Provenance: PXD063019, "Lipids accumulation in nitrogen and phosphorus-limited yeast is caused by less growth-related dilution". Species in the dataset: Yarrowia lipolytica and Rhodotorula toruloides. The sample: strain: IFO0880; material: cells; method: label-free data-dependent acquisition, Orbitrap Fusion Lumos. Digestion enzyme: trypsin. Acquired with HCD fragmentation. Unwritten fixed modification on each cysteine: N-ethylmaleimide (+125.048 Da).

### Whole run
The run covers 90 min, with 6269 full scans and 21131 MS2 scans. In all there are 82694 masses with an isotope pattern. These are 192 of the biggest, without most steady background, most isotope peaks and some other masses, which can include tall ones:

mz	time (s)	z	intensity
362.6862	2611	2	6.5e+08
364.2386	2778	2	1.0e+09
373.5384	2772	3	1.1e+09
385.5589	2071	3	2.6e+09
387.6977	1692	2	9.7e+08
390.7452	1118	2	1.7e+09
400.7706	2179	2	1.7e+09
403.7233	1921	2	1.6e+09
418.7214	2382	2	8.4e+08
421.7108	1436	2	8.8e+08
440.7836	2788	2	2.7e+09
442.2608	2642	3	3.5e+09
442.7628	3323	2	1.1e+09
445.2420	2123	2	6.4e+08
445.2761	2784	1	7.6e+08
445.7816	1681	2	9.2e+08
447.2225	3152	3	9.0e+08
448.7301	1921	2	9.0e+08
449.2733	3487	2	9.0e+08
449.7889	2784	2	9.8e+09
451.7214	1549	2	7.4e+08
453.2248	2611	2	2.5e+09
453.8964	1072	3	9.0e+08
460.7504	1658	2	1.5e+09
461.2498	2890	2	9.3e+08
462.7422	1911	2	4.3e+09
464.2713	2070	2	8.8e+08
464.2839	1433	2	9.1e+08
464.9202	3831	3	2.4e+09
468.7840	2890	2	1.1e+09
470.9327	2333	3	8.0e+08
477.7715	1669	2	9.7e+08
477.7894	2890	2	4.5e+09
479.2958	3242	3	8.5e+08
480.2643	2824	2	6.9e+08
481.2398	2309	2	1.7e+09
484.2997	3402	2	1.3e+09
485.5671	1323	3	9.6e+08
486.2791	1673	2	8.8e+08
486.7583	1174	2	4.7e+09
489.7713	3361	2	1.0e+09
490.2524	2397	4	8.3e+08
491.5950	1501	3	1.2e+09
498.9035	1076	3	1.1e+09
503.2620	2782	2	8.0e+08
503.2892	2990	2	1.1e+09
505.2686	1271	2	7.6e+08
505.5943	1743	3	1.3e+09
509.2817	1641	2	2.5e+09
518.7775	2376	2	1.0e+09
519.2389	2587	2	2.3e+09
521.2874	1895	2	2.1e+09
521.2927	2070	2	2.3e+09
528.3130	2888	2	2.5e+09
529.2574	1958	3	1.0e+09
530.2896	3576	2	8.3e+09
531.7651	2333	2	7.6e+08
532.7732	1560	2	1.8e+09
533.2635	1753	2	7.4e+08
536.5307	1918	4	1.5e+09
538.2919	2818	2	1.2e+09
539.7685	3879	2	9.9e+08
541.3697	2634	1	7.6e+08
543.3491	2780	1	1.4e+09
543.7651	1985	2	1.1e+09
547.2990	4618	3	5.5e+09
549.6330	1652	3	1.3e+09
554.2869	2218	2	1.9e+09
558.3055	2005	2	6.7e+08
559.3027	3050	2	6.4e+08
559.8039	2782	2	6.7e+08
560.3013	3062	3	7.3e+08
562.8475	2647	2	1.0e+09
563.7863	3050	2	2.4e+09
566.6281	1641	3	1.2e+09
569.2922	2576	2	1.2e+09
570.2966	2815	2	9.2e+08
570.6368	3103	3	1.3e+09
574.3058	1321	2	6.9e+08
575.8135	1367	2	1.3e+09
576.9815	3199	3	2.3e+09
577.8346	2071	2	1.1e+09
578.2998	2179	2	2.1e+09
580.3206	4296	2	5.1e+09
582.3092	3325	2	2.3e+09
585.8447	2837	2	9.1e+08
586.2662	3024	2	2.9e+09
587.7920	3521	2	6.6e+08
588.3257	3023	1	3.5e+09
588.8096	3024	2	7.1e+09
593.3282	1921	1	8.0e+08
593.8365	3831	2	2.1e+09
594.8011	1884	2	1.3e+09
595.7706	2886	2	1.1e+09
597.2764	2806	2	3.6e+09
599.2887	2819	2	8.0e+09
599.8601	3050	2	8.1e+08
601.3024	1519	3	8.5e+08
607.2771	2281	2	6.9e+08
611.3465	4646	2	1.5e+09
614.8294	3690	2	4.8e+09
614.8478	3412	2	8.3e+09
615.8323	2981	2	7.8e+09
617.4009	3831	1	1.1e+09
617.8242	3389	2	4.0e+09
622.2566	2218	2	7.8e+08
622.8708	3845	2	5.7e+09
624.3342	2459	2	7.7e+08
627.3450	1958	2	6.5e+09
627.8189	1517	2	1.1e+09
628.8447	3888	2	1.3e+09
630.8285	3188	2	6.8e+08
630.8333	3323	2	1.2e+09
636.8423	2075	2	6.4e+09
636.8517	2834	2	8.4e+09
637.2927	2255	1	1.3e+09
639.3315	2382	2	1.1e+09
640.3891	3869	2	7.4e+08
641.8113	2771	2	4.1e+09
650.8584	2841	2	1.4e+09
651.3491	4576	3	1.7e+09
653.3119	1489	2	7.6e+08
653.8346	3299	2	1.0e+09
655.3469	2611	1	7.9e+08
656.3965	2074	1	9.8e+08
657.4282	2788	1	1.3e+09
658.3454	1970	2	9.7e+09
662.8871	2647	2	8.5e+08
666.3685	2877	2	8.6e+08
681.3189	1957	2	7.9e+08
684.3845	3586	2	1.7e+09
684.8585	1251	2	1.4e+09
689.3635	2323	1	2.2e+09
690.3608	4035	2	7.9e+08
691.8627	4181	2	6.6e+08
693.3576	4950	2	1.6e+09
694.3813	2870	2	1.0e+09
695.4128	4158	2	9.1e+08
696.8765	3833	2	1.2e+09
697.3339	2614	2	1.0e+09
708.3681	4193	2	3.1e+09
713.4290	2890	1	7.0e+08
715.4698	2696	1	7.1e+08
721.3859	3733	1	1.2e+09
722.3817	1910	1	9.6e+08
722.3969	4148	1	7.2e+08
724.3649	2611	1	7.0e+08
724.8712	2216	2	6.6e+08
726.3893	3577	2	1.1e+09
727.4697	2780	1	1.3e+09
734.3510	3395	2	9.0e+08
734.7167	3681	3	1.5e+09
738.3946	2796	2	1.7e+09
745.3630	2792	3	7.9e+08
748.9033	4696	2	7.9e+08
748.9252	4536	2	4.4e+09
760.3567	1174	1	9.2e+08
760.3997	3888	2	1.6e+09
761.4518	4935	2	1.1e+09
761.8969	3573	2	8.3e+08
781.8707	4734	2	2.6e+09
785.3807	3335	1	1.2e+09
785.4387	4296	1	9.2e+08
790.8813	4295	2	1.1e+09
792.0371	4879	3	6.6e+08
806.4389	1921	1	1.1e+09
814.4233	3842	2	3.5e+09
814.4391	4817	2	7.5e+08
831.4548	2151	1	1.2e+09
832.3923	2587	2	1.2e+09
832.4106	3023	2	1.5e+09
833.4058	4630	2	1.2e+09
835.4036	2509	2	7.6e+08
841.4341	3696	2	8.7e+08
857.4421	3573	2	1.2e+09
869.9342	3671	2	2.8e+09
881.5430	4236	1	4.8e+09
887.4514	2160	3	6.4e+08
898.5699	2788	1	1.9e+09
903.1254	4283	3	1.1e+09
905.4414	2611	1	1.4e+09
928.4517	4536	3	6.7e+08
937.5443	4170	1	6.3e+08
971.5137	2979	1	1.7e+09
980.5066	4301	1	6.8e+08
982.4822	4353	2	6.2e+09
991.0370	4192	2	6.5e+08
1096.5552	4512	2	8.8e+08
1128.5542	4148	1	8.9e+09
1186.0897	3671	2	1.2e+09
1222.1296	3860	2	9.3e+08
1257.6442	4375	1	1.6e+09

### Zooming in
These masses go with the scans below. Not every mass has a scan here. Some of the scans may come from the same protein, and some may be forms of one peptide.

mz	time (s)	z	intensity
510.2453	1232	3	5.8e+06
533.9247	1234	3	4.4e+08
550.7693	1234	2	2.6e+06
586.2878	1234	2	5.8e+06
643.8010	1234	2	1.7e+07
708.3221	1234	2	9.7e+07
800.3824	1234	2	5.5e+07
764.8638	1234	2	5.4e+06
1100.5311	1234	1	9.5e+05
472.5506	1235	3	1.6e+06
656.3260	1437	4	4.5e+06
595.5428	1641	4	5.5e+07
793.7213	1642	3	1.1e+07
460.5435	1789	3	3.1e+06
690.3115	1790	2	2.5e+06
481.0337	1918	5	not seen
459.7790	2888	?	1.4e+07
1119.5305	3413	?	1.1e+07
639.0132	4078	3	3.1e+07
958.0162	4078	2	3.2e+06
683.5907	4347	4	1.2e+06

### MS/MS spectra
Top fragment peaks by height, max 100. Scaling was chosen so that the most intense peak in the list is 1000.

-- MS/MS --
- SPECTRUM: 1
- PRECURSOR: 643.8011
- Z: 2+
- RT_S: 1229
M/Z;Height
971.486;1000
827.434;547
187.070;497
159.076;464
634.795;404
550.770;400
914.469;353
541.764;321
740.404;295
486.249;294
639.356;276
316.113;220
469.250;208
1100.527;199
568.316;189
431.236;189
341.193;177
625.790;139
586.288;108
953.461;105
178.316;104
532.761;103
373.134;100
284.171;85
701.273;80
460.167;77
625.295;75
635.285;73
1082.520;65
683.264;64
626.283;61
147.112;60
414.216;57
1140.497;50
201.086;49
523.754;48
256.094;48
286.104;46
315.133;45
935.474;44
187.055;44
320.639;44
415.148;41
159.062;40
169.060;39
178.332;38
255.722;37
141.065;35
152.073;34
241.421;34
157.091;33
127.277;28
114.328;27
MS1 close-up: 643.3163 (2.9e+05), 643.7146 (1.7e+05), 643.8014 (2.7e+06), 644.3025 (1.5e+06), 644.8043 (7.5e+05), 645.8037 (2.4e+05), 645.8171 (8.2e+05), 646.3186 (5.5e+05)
Candidates, best first:
- DAEGSSTAVQGHK [99%]
From: Phosphatidyl-N-methylethanolamine N-methyltransferase (FGENESH: predicted gene_3.19, A0A0K3CAN2)
What each peak is: 147.112 y1; 159.076 a2; 169.060 b2-H2O; 187.070 b2; 201.086 int(AE); 284.171 y2; 316.113 b3; 341.193 y3; 373.134 b4; 460.167 b5; 469.250 y4; 486.249 y10²⁺; 541.764 y11-H2O²⁺; 550.770 y11²⁺; 568.316 y5; 586.288 y12²⁺; 634.795 prec-H2O²⁺; 635.285 prec-NH3²⁺; 639.356 y6; 701.273 b8-H2O; 740.404 y7; 827.434 y8; 914.469 y9; 971.486 y10; 1082.520 y11-H2O; 1100.527 y11; 1140.497 b12

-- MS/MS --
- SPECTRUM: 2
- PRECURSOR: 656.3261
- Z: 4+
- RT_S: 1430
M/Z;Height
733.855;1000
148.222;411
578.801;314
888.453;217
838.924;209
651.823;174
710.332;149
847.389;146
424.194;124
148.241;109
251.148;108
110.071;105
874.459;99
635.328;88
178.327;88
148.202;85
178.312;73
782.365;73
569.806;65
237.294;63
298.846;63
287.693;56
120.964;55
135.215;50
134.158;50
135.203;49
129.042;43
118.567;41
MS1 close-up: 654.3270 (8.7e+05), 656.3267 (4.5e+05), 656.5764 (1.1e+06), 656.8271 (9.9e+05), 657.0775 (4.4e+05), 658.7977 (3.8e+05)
Candidates, best first:
- SRSTSAEPQRPGPDPLVHSSNSSTK [90%]
From: Protein kinase-like domain-containing protein (AAT19DRAFT_15982, A0A2T0A5D2)
What each peak is: 110.071 immonium H; 424.194 y8²⁺; 569.806 y11-H2O²⁺; 578.801 y11²⁺; 635.328 y18³⁺; 651.823 prec-H2O⁴⁺; 710.332 y7; 733.855 b14²⁺; 782.365 b15²⁺; 838.924 b16²⁺; 847.389 y8; 888.453 b17²⁺

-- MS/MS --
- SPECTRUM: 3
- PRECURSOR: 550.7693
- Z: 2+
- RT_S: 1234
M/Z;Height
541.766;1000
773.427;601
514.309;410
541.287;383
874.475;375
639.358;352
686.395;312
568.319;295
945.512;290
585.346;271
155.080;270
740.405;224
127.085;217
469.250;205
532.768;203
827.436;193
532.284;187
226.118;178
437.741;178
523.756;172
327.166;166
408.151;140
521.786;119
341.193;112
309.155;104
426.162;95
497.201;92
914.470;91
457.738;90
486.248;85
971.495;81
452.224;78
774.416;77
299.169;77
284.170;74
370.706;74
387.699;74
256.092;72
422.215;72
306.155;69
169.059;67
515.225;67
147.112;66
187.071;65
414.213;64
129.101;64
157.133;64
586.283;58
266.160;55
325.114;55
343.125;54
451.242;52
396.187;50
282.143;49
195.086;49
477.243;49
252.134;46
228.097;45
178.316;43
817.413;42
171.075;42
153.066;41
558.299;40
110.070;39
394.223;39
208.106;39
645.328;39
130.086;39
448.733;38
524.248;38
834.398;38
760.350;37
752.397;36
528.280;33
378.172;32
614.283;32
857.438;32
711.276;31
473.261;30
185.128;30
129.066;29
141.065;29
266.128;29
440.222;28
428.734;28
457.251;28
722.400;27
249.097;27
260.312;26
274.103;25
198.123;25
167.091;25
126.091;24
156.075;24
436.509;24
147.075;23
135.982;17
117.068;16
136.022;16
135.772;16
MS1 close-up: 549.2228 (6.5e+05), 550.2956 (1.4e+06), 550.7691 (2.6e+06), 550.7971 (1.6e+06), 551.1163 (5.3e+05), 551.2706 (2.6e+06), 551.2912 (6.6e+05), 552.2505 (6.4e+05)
Compared with scan 1, the neutral mass is about 186.06 Da lighter. The two peak together, so the shorter may have broken off the longer in the ion source. Shared peaks include scan 1's y4, y5, y6, y7, y8, y9, y10 and y10²⁺. Shifted by that mass, divided by the ion's charge: that scan's b4 to 187.071 (b2 here), b5 to 274.103 (b3 here), y11²⁺ to 457.738 (y9²⁺ here).
Candidates, best first:
- EGSSTAVQGHK [99%]
From: Phosphatidyl-N-methylethanolamine N-methyltransferase (FGENESH: predicted gene_3.19, A0A0K3CAN2)
What each peak is: 110.070 immonium H; 129.101 y1-H2O; 130.086 y1-NH3; 147.112 y1; 169.059 b2-H2O; 187.071 b2; 256.092 b3-H2O; 266.160 y2-H2O; 274.103 b3; 284.170 y2; 299.169 int(AVQ); 341.193 y3; 343.125 b4-H2O; 370.706 y7²⁺; 422.215 int(VQGH); 448.733 y9-H2O²⁺; 451.242 y4-H2O; 452.224 y4-NH3; 457.738 y9²⁺; 469.250 y4; 477.243 y10-H2O²⁺; 486.248 y10²⁺; 541.766 prec-H2O²⁺; 568.319 y5; 614.283 b7-H2O; 639.358 y6; 722.400 y7-H2O; 740.405 y7; 760.350 b8; 827.436 y8; 914.470 y9; 971.495 y10

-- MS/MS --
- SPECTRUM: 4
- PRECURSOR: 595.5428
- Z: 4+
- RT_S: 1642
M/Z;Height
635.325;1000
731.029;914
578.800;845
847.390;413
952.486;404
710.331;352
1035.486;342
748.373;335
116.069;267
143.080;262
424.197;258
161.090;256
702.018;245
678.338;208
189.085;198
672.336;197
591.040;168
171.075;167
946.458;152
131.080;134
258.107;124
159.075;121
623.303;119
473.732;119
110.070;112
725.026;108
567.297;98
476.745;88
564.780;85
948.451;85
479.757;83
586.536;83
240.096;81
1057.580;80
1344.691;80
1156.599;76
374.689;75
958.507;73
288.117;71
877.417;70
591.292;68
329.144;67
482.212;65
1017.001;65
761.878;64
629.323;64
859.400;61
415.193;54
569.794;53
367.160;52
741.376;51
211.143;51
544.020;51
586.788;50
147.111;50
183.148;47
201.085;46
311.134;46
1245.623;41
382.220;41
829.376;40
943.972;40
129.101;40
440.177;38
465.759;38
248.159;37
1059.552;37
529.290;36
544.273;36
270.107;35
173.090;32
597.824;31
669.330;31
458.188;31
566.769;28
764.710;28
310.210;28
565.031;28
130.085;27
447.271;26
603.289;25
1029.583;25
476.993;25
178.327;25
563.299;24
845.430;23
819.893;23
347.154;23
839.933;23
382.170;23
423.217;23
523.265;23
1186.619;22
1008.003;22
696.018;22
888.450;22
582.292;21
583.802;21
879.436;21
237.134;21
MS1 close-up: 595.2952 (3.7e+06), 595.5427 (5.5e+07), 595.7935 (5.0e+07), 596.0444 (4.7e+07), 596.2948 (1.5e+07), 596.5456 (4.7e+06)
Relative to scan 2, this peptide measures about 243.13 Da lighter. The peaks in common include scan 2's y7, y8, y8²⁺, y11²⁺ and y18³⁺.
Candidates, best first:
- STSAEPQRPGPDPLVHSSNSSTK [99%]
From: Protein kinase-like domain-containing protein (AAT19DRAFT_15982, A0A2T0A5D2)
What each peak is: 110.070 immonium H; 116.069 y2-NH3²⁺; 129.101 y1-H2O; 130.085 y1-NH3; 131.080 int(SA-CO); 147.111 y1; 159.075 int(SA); 161.090 a2; 171.075 b2-H2O; 173.090 int(AE-CO); 183.148 int(PL-CO); 189.085 b2; 201.085 int(AE); 211.143 int(PL); 237.134 int(VH); 248.159 y2; 258.107 b3-H2O; 270.107 int(GPD); 288.117 int(SAE); 310.210 int(PLV); 329.144 b4-H2O; 347.154 b4; 367.160 int(PGPD); 382.220 int(PQR); 415.193 y8-H2O²⁺; 424.197 y8²⁺; 447.271 int(PLVH); 458.188 b5-H2O; 473.732 y9²⁺; 569.794 y11-H2O²⁺; 578.800 y11²⁺; 591.040 prec-H2O⁴⁺; 591.292 prec-NH3⁴⁺; 603.289 b12-H2O²⁺; 623.303 y6; 635.325 y18³⁺; 678.338 y19³⁺; 702.018 y20³⁺; 710.331 y7; 731.029 y21³⁺; 761.878 y15²⁺; 764.710 y22³⁺; 829.376 y8-H2O; 839.933 y16²⁺; 847.390 y8; 943.972 y18-NH3²⁺; 946.458 y9; 952.486 y18²⁺; 1008.003 y19-H2O²⁺; 1017.001 y19²⁺; 1059.552 y10; 1156.599 y11

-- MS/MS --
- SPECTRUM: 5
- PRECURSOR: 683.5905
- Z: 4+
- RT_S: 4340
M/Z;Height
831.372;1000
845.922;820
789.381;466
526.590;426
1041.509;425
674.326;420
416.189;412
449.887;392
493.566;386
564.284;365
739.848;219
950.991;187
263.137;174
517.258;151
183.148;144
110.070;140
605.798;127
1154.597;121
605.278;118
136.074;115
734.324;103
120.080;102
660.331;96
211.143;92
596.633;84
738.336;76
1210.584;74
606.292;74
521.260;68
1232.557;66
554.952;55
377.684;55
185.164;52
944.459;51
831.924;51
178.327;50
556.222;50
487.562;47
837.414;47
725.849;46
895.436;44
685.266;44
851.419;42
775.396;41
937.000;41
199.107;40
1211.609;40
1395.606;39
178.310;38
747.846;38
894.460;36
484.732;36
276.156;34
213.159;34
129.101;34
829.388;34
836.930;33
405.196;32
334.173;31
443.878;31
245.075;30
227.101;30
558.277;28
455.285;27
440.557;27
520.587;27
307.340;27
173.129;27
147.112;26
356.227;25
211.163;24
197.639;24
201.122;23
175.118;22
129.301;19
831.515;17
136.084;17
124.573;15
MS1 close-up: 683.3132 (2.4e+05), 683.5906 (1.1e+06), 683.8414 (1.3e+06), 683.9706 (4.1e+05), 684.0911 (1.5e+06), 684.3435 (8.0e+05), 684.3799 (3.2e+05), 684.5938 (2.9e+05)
Candidates, best first:
- MRELHSVDLEHMVLPLPEAEEEK [99%]
From: Protein kinase-like domain-containing protein (AAT19DRAFT_15982, A0A2T0A5D2)
What each peak is: 110.070 immonium H; 129.101 y1-H2O; 147.112 y1; 183.148 int(LP-CO); 185.164 int(VL-CO); 199.107 int(PE-CO); 211.143 int(LP); 213.159 int(VL); 227.101 int(PE); 276.156 y2; 334.173 b5²⁺; 377.684 b6²⁺; 405.196 y3; 416.189 y7²⁺; 449.887 b11³⁺; 484.732 b8²⁺; 493.566 b12³⁺; 521.260 y9²⁺; 526.590 b13³⁺; 556.222 int(PEAEE); 564.284 b14³⁺; 596.633 b15³⁺; 605.278 y5; 605.798 b10²⁺; 674.326 b11²⁺; 685.266 int(PEAEEE); 734.324 y6; 739.848 b12²⁺; 789.381 b13²⁺; 831.372 y7; 837.414 b14-NH3²⁺; 845.922 b14²⁺; 894.460 b15²⁺; 944.459 y8; 950.991 b16²⁺; 1041.509 y9; 1154.597 y10; 1210.584 b10

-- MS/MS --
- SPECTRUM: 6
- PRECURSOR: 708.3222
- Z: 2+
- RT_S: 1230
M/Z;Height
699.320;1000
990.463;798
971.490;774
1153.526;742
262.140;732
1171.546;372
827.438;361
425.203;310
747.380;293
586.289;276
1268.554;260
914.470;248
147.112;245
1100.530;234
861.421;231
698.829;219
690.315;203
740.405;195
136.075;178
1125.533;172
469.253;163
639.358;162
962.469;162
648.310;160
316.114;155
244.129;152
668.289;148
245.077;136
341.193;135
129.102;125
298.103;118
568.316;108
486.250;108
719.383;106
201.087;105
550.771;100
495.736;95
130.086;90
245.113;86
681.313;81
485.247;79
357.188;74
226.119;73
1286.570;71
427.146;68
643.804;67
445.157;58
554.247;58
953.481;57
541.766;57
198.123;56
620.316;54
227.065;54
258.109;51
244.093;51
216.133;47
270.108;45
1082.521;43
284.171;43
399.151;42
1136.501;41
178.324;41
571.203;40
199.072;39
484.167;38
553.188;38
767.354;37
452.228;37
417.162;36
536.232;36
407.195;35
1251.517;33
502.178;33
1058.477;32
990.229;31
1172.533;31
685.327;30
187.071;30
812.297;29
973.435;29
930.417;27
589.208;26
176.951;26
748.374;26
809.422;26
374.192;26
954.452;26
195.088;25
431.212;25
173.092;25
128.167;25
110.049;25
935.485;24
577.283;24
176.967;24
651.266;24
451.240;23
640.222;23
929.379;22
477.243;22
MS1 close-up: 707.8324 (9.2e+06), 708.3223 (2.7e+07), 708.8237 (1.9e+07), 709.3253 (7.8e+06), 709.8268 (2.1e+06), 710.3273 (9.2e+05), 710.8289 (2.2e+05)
Compared with scan 1, this peptide measures about 129.04 Da heavier. The two peak together, so the shorter may have broken off the longer in the ion source. Shared peaks include that scan's y7, y8, y9, y10, y10²⁺, y11, y11²⁺ and y12²⁺. Moved by the same mass: scan 1's b2 to 316.114 (b3 here), b3 to 445.157 (b4 here), b4 to 502.178 (b5 here), b5 to 589.208 (b6 here).
Candidates, best first:
- EDAEGSSTAVQGHK [99%]
From: Phosphatidyl-N-methylethanolamine N-methyltransferase (FGENESH: predicted gene_3.19, A0A0K3CAN2)
What each peak is: 129.102 y1-H2O; 130.086 y1-NH3; 147.112 y1; 173.092 int(TA); 187.071 int(DA); 195.088 int(GH); 201.087 int(AE); 227.065 b2-H2O; 245.077 b2; 258.109 int(AEG); 284.171 y2; 298.103 b3-H2O; 316.114 b3; 341.193 y3; 417.162 a4; 427.146 b4-H2O; 445.157 b4; 451.240 y4-H2O; 452.228 y4-NH3; 469.253 y4; 477.243 y10-H2O²⁺; 484.167 b5-H2O; 486.250 y10²⁺; 502.178 b5; 541.766 y11-H2O²⁺; 550.771 y11²⁺; 568.316 y5; 571.203 b6-H2O; 577.283 y12-H2O²⁺; 586.289 y12²⁺; 589.208 b6; 639.358 y6; 643.804 y13²⁺; 699.320 prec-H2O²⁺; 740.405 y7; 809.422 y8-H2O; 827.438 y8; 914.470 y9; 929.379 b10-H2O; 953.481 y10-H2O; 971.490 y10; 1082.521 y11-H2O; 1100.530 y11; 1251.517 b13-H2O

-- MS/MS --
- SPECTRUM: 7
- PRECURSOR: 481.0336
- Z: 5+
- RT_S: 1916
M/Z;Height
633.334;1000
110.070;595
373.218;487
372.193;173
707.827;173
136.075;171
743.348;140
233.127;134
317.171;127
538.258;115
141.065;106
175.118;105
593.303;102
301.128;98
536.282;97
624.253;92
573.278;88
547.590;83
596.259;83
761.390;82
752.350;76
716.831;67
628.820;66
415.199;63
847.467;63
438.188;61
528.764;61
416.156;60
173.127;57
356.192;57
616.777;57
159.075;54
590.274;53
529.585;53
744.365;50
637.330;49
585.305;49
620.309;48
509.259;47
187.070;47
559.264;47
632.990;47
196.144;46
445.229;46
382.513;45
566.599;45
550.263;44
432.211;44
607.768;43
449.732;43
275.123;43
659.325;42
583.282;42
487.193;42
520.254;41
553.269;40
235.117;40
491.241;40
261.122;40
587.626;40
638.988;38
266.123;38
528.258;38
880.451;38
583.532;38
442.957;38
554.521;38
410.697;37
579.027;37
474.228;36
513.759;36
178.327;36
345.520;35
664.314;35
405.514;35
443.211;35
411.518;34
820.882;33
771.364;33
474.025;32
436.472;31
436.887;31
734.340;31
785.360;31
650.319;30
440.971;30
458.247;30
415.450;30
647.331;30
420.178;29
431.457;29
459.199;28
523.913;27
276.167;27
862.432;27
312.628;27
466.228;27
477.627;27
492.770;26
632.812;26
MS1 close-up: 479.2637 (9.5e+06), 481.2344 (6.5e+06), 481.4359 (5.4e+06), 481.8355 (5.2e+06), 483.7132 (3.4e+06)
Candidates, best first:
- ADYHHPSLSHSLSAHQPYPTR [99%]
From: Protein kinase-like domain-containing protein (AAT19DRAFT_15982, A0A2T0A5D2)
What each peak is: 110.070 immonium H; 136.075 immonium Y; 159.075 a2; 175.118 y1; 187.070 b2; 233.127 int(PY-CO); 235.117 int(HP); 261.122 int(PY); 266.123 int(HQ); 275.123 int(HH); 276.167 y2; 301.128 int(YH); 312.628 b5²⁺; 317.171 y5²⁺; 356.192 y3-NH3; 372.193 y6-H2O²⁺; 373.218 y3; 382.513 b10³⁺; 411.518 b11³⁺; 416.156 int(DYH); 438.188 int(YHH); 449.732 y7²⁺; 459.199 a4; 477.627 prec-NH3⁵⁺; 487.193 b4; 520.254 y9-NH3²⁺; 528.764 y9²⁺; 536.282 y4; 547.590 b15³⁺; 585.305 y10²⁺; 590.274 b16³⁺; 593.303 y16³⁺; 596.259 a5; 607.768 b11-H2O²⁺; 616.777 b11²⁺; 620.309 y11-NH3²⁺; 624.253 b5; 628.820 y11²⁺; 633.334 y5; 638.988 y17³⁺; 664.314 b12-H2O²⁺; 707.827 b13-H2O²⁺; 716.831 b13²⁺; 743.348 b14-H2O²⁺; 744.365 y6-NH3; 752.350 b14²⁺; 761.390 y6; 820.882 b15²⁺; 880.451 y7-H2O

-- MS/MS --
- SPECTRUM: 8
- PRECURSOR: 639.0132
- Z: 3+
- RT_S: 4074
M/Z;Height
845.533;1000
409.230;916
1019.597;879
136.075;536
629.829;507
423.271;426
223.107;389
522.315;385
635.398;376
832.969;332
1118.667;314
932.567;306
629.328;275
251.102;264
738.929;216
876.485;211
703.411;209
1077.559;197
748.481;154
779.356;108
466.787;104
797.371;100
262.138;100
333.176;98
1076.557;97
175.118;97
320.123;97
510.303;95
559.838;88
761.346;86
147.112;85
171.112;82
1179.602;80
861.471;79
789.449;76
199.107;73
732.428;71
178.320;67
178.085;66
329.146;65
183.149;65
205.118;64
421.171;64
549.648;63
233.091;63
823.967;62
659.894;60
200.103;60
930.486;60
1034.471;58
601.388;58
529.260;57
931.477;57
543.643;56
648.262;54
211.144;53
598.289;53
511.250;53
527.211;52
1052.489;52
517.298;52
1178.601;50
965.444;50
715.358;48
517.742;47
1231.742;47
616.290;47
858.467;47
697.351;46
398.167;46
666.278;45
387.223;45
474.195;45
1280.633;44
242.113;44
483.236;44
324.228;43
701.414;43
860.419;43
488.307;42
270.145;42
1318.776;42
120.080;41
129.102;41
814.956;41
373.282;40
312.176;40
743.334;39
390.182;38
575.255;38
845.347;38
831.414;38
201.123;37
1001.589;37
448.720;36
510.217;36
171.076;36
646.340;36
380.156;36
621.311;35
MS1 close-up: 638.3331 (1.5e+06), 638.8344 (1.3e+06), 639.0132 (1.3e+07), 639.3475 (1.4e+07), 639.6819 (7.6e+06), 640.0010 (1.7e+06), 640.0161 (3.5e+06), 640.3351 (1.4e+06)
Candidates, best first:
- YSSTASSLVSSPLLLPHR [99%]
From: Protein kinase-like domain-containing protein (AAT19DRAFT_15982, A0A2T0A5D2)
What each peak is: 136.075 immonium Y; 175.118 y1; 183.149 int(PL-CO); 201.123 int(SL); 205.118 y3²⁺; 211.144 int(PL); 223.107 a2; 233.091 b2-H2O; 251.102 b2; 312.176 y2; 320.123 b3-H2O; 324.228 int(PLL); 387.223 int(SSLV); 409.230 y3; 421.171 b4-H2O; 423.271 y7²⁺; 466.787 y8²⁺; 510.217 b5; 510.303 y9²⁺; 522.315 y4; 559.838 y10²⁺; 635.398 y5; 659.894 y12²⁺; 666.278 b7-H2O; 703.411 y13²⁺; 738.929 y14²⁺; 748.481 y6; 779.356 b8-H2O; 789.449 y15²⁺; 797.371 b8; 823.967 y16-H2O²⁺; 832.969 y16²⁺; 845.533 y7; 876.485 y17²⁺; 932.567 y8; 1001.589 y9-H2O; 1019.597 y9; 1052.489 b11-H2O; 1118.667 y10; 1231.742 y11; 1280.633 b13; 1318.776 y12
Likely interfering peptide: QASQEMLDLLK, charge 2, m/z 638.33; its peaks: 147.112 y1; 200.103 b2; 373.282 y3; 488.307 y4; 601.388 y5; 732.428 y6; 861.471 y7; 1076.557 y9

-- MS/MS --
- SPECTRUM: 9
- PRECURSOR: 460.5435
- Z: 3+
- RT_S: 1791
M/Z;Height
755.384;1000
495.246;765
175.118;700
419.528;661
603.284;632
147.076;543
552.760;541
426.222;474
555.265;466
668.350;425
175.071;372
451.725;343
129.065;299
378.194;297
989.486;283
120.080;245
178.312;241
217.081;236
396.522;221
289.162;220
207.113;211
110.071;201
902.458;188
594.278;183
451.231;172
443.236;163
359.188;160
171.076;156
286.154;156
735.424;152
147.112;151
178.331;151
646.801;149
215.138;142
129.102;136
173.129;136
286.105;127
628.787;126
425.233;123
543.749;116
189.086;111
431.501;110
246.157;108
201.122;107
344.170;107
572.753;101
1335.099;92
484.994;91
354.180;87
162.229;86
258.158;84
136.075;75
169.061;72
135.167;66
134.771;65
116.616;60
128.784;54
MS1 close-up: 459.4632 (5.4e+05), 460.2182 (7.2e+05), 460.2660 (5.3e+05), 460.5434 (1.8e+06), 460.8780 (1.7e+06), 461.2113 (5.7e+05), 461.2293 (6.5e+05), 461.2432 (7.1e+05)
Candidates, best first:
- SSTDSFSLEHNR [99%]
From: Protein kinase-like domain-containing protein (AAT19DRAFT_15982, A0A2T0A5D2)
What each peak is: 110.071 immonium H; 120.080 immonium F; 147.076 a2; 171.076 int(ST-H2O); 173.129 int(SL-CO); 175.071 b2; 175.118 y1; 189.086 int(ST); 201.122 int(SL); 217.081 int(TD); 289.162 y2; 378.194 y6²⁺; 426.222 y3; 451.725 y7²⁺; 495.246 y8²⁺; 543.749 y9-H2O²⁺; 552.760 y9²⁺; 555.265 y4; 594.278 y10-H2O²⁺; 603.284 y10²⁺; 646.801 y11²⁺; 668.350 y5; 755.384 y6; 902.458 y7; 989.486 y8

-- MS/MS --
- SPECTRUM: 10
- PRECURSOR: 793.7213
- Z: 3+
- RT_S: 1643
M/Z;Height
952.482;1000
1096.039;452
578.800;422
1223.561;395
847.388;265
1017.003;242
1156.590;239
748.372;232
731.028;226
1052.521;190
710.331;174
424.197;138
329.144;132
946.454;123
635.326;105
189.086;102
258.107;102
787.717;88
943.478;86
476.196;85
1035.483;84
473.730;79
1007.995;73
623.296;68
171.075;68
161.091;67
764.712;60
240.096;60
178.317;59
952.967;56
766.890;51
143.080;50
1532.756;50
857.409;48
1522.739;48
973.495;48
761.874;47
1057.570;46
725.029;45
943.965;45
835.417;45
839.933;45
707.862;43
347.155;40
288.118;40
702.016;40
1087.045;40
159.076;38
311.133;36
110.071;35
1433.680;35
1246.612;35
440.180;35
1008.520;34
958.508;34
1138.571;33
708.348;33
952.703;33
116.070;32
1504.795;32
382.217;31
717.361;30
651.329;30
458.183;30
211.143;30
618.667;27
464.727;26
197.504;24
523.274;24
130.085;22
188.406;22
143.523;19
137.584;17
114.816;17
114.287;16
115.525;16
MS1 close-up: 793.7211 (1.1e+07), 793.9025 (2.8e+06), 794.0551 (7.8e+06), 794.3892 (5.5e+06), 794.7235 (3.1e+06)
The same neutral mass as scan 4, in a different charge state and at about the same time. The peaks in common include that scan's y11²⁺, y15²⁺, y16²⁺, y18²⁺, y19²⁺, y20³⁺, y21³⁺ and y22³⁺.
Candidates, best first:
- STSAEPQRPGPDPLVHSSNSSTK [99%]
From: Protein kinase-like domain-containing protein (AAT19DRAFT_15982, A0A2T0A5D2)
What each peak is: 110.071 immonium H; 116.070 y2-NH3²⁺; 130.085 y1-NH3; 159.076 int(SA); 161.091 a2; 171.075 b2-H2O; 189.086 b2; 211.143 int(PL); 258.107 b3-H2O; 288.118 int(SAE); 329.144 b4-H2O; 347.155 b4; 382.217 int(PQR); 424.197 y8²⁺; 458.183 b5-H2O; 464.727 y9-H2O²⁺; 473.730 y9²⁺; 476.196 b5; 578.800 y11²⁺; 623.296 y6; 702.016 y20³⁺; 708.348 b14-H2O²⁺; 710.331 y7; 717.361 b14²⁺; 731.028 y21³⁺; 761.874 y15²⁺; 764.712 y22³⁺; 766.890 b15²⁺; 787.717 prec-H2O³⁺; 835.417 b16²⁺; 839.933 y16²⁺; 847.388 y8; 857.409 b8; 943.478 y18-H2O²⁺; 943.965 y18-NH3²⁺; 946.454 y9; 952.482 y18²⁺; 1007.995 y19-H2O²⁺; 1017.003 y19²⁺; 1052.521 y20²⁺; 1087.045 y21-H2O²⁺; 1096.039 y21²⁺; 1138.571 y11-H2O; 1156.590 y11; 1223.561 b12; 1433.680 b14; 1522.739 y15; 1532.756 b15

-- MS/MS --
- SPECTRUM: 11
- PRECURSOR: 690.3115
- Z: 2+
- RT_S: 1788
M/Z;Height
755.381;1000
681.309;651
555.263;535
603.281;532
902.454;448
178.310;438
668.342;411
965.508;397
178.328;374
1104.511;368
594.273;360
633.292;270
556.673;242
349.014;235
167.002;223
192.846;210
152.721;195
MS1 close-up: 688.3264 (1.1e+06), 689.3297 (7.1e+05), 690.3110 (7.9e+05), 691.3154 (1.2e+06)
The same neutral mass as scan 9, in a different charge state and at about the same time. Recurring here: scan 9's y4, y5, y6, y7 and y10²⁺.
Candidates, best first:
- SSTDSFSLEHNR [99%]
From: Protein kinase-like domain-containing protein (AAT19DRAFT_15982, A0A2T0A5D2)
What each peak is: 555.263 y4; 594.273 y10-H2O²⁺; 603.281 y10²⁺; 668.342 y5; 681.309 prec-H2O²⁺; 755.381 y6; 902.454 y7; 1104.511 y9

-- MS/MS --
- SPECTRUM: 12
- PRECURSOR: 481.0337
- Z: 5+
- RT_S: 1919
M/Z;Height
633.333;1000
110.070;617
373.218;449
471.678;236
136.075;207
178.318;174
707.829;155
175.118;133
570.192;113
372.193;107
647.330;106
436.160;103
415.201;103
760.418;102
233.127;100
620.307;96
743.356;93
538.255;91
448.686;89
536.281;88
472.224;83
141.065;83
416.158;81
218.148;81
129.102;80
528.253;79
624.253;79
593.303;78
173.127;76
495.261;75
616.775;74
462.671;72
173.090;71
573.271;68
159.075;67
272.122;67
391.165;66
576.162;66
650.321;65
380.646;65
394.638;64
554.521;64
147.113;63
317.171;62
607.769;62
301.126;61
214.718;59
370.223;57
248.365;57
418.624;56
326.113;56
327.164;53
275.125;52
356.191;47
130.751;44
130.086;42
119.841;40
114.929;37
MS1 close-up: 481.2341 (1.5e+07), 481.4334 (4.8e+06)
Same precursor as scan 7 and at about the same time. Shared peaks include that scan's b5, b11²⁺, y1, y3, y4, y5, y5²⁺ and y16³⁺.
Candidates, best first:
- ADYHHPSLSHSLSAHQPYPTR [90%]
From: Protein kinase-like domain-containing protein (AAT19DRAFT_15982, A0A2T0A5D2)
What each peak is: 110.070 immonium H; 136.075 immonium Y; 159.075 a2; 175.118 y1; 275.125 int(HH); 301.126 int(YH); 317.171 y5²⁺; 356.191 y3-NH3; 372.193 y6-H2O²⁺; 373.218 y3; 416.158 int(DYH); 536.281 y4; 593.303 y16³⁺; 607.769 b11-H2O²⁺; 616.775 b11²⁺; 620.307 y11-NH3²⁺; 624.253 b5; 633.333 y5; 707.829 b13-H2O²⁺

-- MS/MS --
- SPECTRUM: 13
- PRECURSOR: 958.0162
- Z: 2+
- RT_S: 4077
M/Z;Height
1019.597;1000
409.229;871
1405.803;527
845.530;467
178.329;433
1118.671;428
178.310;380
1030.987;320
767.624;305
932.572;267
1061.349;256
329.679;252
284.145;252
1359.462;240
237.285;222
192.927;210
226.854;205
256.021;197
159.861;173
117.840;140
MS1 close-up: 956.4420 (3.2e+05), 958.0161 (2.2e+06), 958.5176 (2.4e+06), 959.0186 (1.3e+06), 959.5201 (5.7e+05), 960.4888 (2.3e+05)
The same neutral mass as scan 8, in a different charge state and at about the same time. Shared peaks include scan 8's y3, y7, y8, y9 and y10.
Candidates, best first:
- YSSTASSLVSSPLLLPHR [90%]
From: Protein kinase-like domain-containing protein (AAT19DRAFT_15982, A0A2T0A5D2)
What each peak is: 409.229 y3; 845.530 y7; 932.572 y8; 1019.597 y9; 1118.671 y10; 1405.803 y13

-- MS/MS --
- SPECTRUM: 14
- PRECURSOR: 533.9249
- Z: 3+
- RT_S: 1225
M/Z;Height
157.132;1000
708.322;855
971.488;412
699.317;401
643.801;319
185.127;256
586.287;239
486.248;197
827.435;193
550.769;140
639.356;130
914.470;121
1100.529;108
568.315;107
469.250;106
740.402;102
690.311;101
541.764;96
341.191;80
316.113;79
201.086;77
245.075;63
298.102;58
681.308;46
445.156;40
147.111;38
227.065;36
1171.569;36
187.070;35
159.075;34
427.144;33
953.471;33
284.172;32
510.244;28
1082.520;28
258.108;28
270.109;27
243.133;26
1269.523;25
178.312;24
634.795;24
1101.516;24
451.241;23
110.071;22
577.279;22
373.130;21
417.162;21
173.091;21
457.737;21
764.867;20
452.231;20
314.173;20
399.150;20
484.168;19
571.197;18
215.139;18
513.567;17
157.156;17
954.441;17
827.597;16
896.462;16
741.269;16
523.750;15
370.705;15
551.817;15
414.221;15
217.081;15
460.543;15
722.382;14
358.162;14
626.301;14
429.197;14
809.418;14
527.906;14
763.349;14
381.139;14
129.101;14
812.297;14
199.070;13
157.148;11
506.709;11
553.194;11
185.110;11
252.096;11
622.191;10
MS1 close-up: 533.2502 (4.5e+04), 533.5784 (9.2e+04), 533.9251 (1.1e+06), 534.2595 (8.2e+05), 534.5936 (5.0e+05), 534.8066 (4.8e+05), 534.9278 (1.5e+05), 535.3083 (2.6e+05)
Compared with scan 6, this peptide measures about 184.12 Da heavier. The two peak together, so the shorter may have broken off the longer in the ion source. The peaks in common include scan 6's y8, y9, y10, y10²⁺, y11, y11²⁺, y12²⁺ and y13²⁺. Shifted by that mass: that scan's b2 to 429.197 (b4 here).
Candidates, best first:
- AIEDAEGSSTAVQGHK [99%]
From: Phosphatidyl-N-methylethanolamine N-methyltransferase (FGENESH: predicted gene_3.19, A0A0K3CAN2)
What each peak is: 110.071 immonium H; 129.101 y1-H2O; 147.111 y1; 157.132 a2; 159.075 int(DA-CO); 173.091 int(TA); 185.127 b2; 187.070 int(DA); 201.086 int(AE); 215.139 int(IE-CO); 217.081 int(ED-CO); 227.065 int(ED-H2O); 243.133 int(IE); 245.075 int(ED); 258.108 int(AEG); 284.172 y2; 298.102 int(EDA-H2O); 314.173 b3; 316.113 int(EDA); 341.191 y3; 358.162 int(IED); 370.705 y7²⁺; 414.221 y8²⁺; 429.197 b4; 445.156 int(EDAE); 451.241 y4-H2O; 457.737 y9²⁺; 469.250 y4; 486.248 y10²⁺; 510.244 y15³⁺; 541.764 y11-H2O²⁺; 550.769 y11²⁺; 568.315 y5; 577.279 y12-H2O²⁺; 586.287 y12²⁺; 634.795 y13-H2O²⁺; 639.356 y6; 643.801 y13²⁺; 699.317 y14-H2O²⁺; 708.322 y14²⁺; 740.402 y7; 764.867 y15²⁺; 809.418 y8-H2O; 827.435 y8; 896.462 y9-H2O; 914.470 y9; 953.471 y10-H2O; 971.488 y10; 1082.520 y11-H2O; 1100.529 y11; 1171.569 y12

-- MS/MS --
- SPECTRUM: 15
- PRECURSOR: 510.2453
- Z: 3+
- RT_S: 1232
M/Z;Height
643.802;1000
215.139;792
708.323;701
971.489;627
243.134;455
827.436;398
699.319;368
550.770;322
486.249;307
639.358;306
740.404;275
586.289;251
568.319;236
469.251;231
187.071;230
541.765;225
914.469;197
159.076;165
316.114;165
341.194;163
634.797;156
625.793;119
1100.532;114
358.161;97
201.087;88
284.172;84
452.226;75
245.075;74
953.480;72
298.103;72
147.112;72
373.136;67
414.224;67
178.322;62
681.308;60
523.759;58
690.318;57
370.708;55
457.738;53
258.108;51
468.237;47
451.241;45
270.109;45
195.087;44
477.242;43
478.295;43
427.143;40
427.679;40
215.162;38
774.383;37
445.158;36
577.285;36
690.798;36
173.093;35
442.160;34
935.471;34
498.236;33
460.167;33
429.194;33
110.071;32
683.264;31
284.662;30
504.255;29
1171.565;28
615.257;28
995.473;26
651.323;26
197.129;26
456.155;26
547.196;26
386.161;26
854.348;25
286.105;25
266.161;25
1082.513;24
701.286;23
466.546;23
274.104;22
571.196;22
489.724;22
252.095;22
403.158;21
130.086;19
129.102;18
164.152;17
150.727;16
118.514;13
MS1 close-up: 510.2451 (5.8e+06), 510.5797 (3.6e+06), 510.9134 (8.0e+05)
Relative to scan 14, this peptide measures about 71.04 Da lighter. The two peak together, so the shorter may have broken off the longer in the ion source. Shared peaks include that scan's y10, y10²⁺, y11, y11²⁺, y12, y12²⁺, y13²⁺ and y14²⁺. Moved by the same mass: that scan's b3 to 243.134 (b2 here), b4 to 358.161 (b3 here).
Candidates, best first:
- IEDAEGSSTAVQGHK [99%]
From: Phosphatidyl-N-methylethanolamine N-methyltransferase (FGENESH: predicted gene_3.19, A0A0K3CAN2)
What each peak is: 110.071 immonium H; 129.102 y1-H2O; 130.086 y1-NH3; 147.112 y1; 159.076 int(DA-CO); 173.093 int(TA); 187.071 int(DA); 195.087 int(GH); 201.087 int(AE); 215.139 a2; 243.134 b2; 245.075 int(ED); 258.108 int(AEG); 266.161 y2-H2O; 274.104 int(EGS); 284.172 y2; 284.662 y5²⁺; 298.103 int(EDA-H2O); 316.114 int(EDA); 341.194 y3; 358.161 b3; 370.708 y7²⁺; 373.136 int(DAEG); 414.224 y8²⁺; 429.194 b4; 445.158 int(EDAE); 451.241 y4-H2O; 452.226 y4-NH3; 457.738 y9²⁺; 469.251 y4; 477.242 y10-H2O²⁺; 486.249 y10²⁺; 541.765 y11-H2O²⁺; 550.770 y11²⁺; 568.319 y5; 577.285 y12-H2O²⁺; 586.289 y12²⁺; 615.257 b6; 634.797 y13-H2O²⁺; 639.358 y6; 643.802 y13²⁺; 699.319 y14-H2O²⁺; 708.323 y14²⁺; 740.404 y7; 827.436 y8; 914.469 y9; 953.480 y10-H2O; 971.489 y10; 1082.513 y11-H2O; 1100.532 y11; 1171.565 y12

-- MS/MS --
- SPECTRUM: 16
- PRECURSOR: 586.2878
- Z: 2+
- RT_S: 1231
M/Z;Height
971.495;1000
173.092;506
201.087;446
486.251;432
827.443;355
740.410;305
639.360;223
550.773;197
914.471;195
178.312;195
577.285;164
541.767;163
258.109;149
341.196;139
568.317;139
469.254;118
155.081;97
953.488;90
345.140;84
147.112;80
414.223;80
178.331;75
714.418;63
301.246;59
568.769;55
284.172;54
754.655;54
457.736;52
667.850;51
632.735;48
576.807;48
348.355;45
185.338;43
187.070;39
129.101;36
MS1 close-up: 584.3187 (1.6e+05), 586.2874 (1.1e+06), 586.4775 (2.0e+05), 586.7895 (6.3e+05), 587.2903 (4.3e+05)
Against scan 3, the neutral mass is about 71.04 Da heavier. The two peak together, so the shorter may have broken off the longer in the ion source. Shared peaks include that scan's y5, y6, y7, y8, y9, y9²⁺, y10 and y10²⁺. Moved by the same mass: that scan's b2 to 258.109 (b3 here), b3 to 345.140 (b4 here).
Candidates, best first:
- AEGSSTAVQGHK [99%]
From: Phosphatidyl-N-methylethanolamine N-methyltransferase (FGENESH: predicted gene_3.19, A0A0K3CAN2)
What each peak is: 129.101 y1-H2O; 147.112 y1; 173.092 a2; 187.070 int(EG); 201.087 b2; 258.109 b3; 284.172 y2; 341.196 y3; 345.140 b4; 414.223 y8²⁺; 457.736 y9²⁺; 469.254 y4; 486.251 y10²⁺; 541.767 y11-H2O²⁺; 550.773 y11²⁺; 568.317 y5; 577.285 prec-H2O²⁺; 639.360 y6; 740.410 y7; 827.443 y8; 914.471 y9; 953.488 y10-H2O; 971.495 y10

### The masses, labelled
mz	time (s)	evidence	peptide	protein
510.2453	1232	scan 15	IEDAEGSSTAVQGHK	Phosphatidyl-N-methylethanolamine N-methyltransferase (A0A0K3CAN2)
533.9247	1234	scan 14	AIEDAEGSSTAVQGHK	Phosphatidyl-N-methylethanolamine N-methyltransferase (A0A0K3CAN2)
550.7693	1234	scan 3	EGSSTAVQGHK	Phosphatidyl-N-methylethanolamine N-methyltransferase (A0A0K3CAN2)
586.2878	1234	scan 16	AEGSSTAVQGHK	Phosphatidyl-N-methylethanolamine N-methyltransferase (A0A0K3CAN2)
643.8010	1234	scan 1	DAEGSSTAVQGHK	Phosphatidyl-N-methylethanolamine N-methyltransferase (A0A0K3CAN2)
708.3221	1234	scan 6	EDAEGSSTAVQGHK	Phosphatidyl-N-methylethanolamine N-methyltransferase (A0A0K3CAN2)
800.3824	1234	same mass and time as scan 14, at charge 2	AIEDAEGSSTAVQGHK	Phosphatidyl-N-methylethanolamine N-methyltransferase (A0A0K3CAN2)
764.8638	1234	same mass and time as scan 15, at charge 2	IEDAEGSSTAVQGHK	Phosphatidyl-N-methylethanolamine N-methyltransferase (A0A0K3CAN2)
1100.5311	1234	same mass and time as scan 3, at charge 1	EGSSTAVQGHK	Phosphatidyl-N-methylethanolamine N-methyltransferase (A0A0K3CAN2)
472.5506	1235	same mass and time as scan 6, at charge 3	EDAEGSSTAVQGHK	Phosphatidyl-N-methylethanolamine N-methyltransferase (A0A0K3CAN2)
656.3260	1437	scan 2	SRSTSAEPQRPGPDPLVHSSNSSTK	Protein kinase-like domain-containing protein (A0A2T0A5D2)
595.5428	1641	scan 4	STSAEPQRPGPDPLVHSSNSSTK	Protein kinase-like domain-containing protein (A0A2T0A5D2)
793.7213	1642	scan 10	STSAEPQRPGPDPLVHSSNSSTK	Protein kinase-like domain-containing protein (A0A2T0A5D2)
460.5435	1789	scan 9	SSTDSFSLEHNR	Protein kinase-like domain-containing protein (A0A2T0A5D2)
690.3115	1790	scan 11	SSTDSFSLEHNR	Protein kinase-like domain-containing protein (A0A2T0A5D2)
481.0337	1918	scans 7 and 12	ADYHHPSLSHSLSAHQPYPTR	Protein kinase-like domain-containing protein (A0A2T0A5D2)
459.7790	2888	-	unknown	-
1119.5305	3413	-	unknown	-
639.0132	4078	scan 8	YSSTASSLVSSPLLLPHR	Protein kinase-like domain-containing protein (A0A2T0A5D2)
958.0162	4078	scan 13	YSSTASSLVSSPLLLPHR	Protein kinase-like domain-containing protein (A0A2T0A5D2)
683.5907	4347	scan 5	MRELHSVDLEHMVLPLPEAEEEK	Protein kinase-like domain-containing protein (A0A2T0A5D2)

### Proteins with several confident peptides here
- Scans 1, 3, 6, 14, 15 and 16: 6 peptides of Phosphatidyl-N-methylethanolamine N-methyltransferase (FGENESH: predicted gene_3.19, A0A0K3CAN2). These scans cover residues 203-218 of its 220 residues.
- Scans 2, 4, 5, 7, 8, 9, 10, 11, 12 and 13: 6 peptides of Protein kinase-like domain-containing protein (AAT19DRAFT_15982, A0A2T0A5D2). These scans cover residues 40-51, 368-390, 402-426, 479-496 and 690-710 of its 862 residues.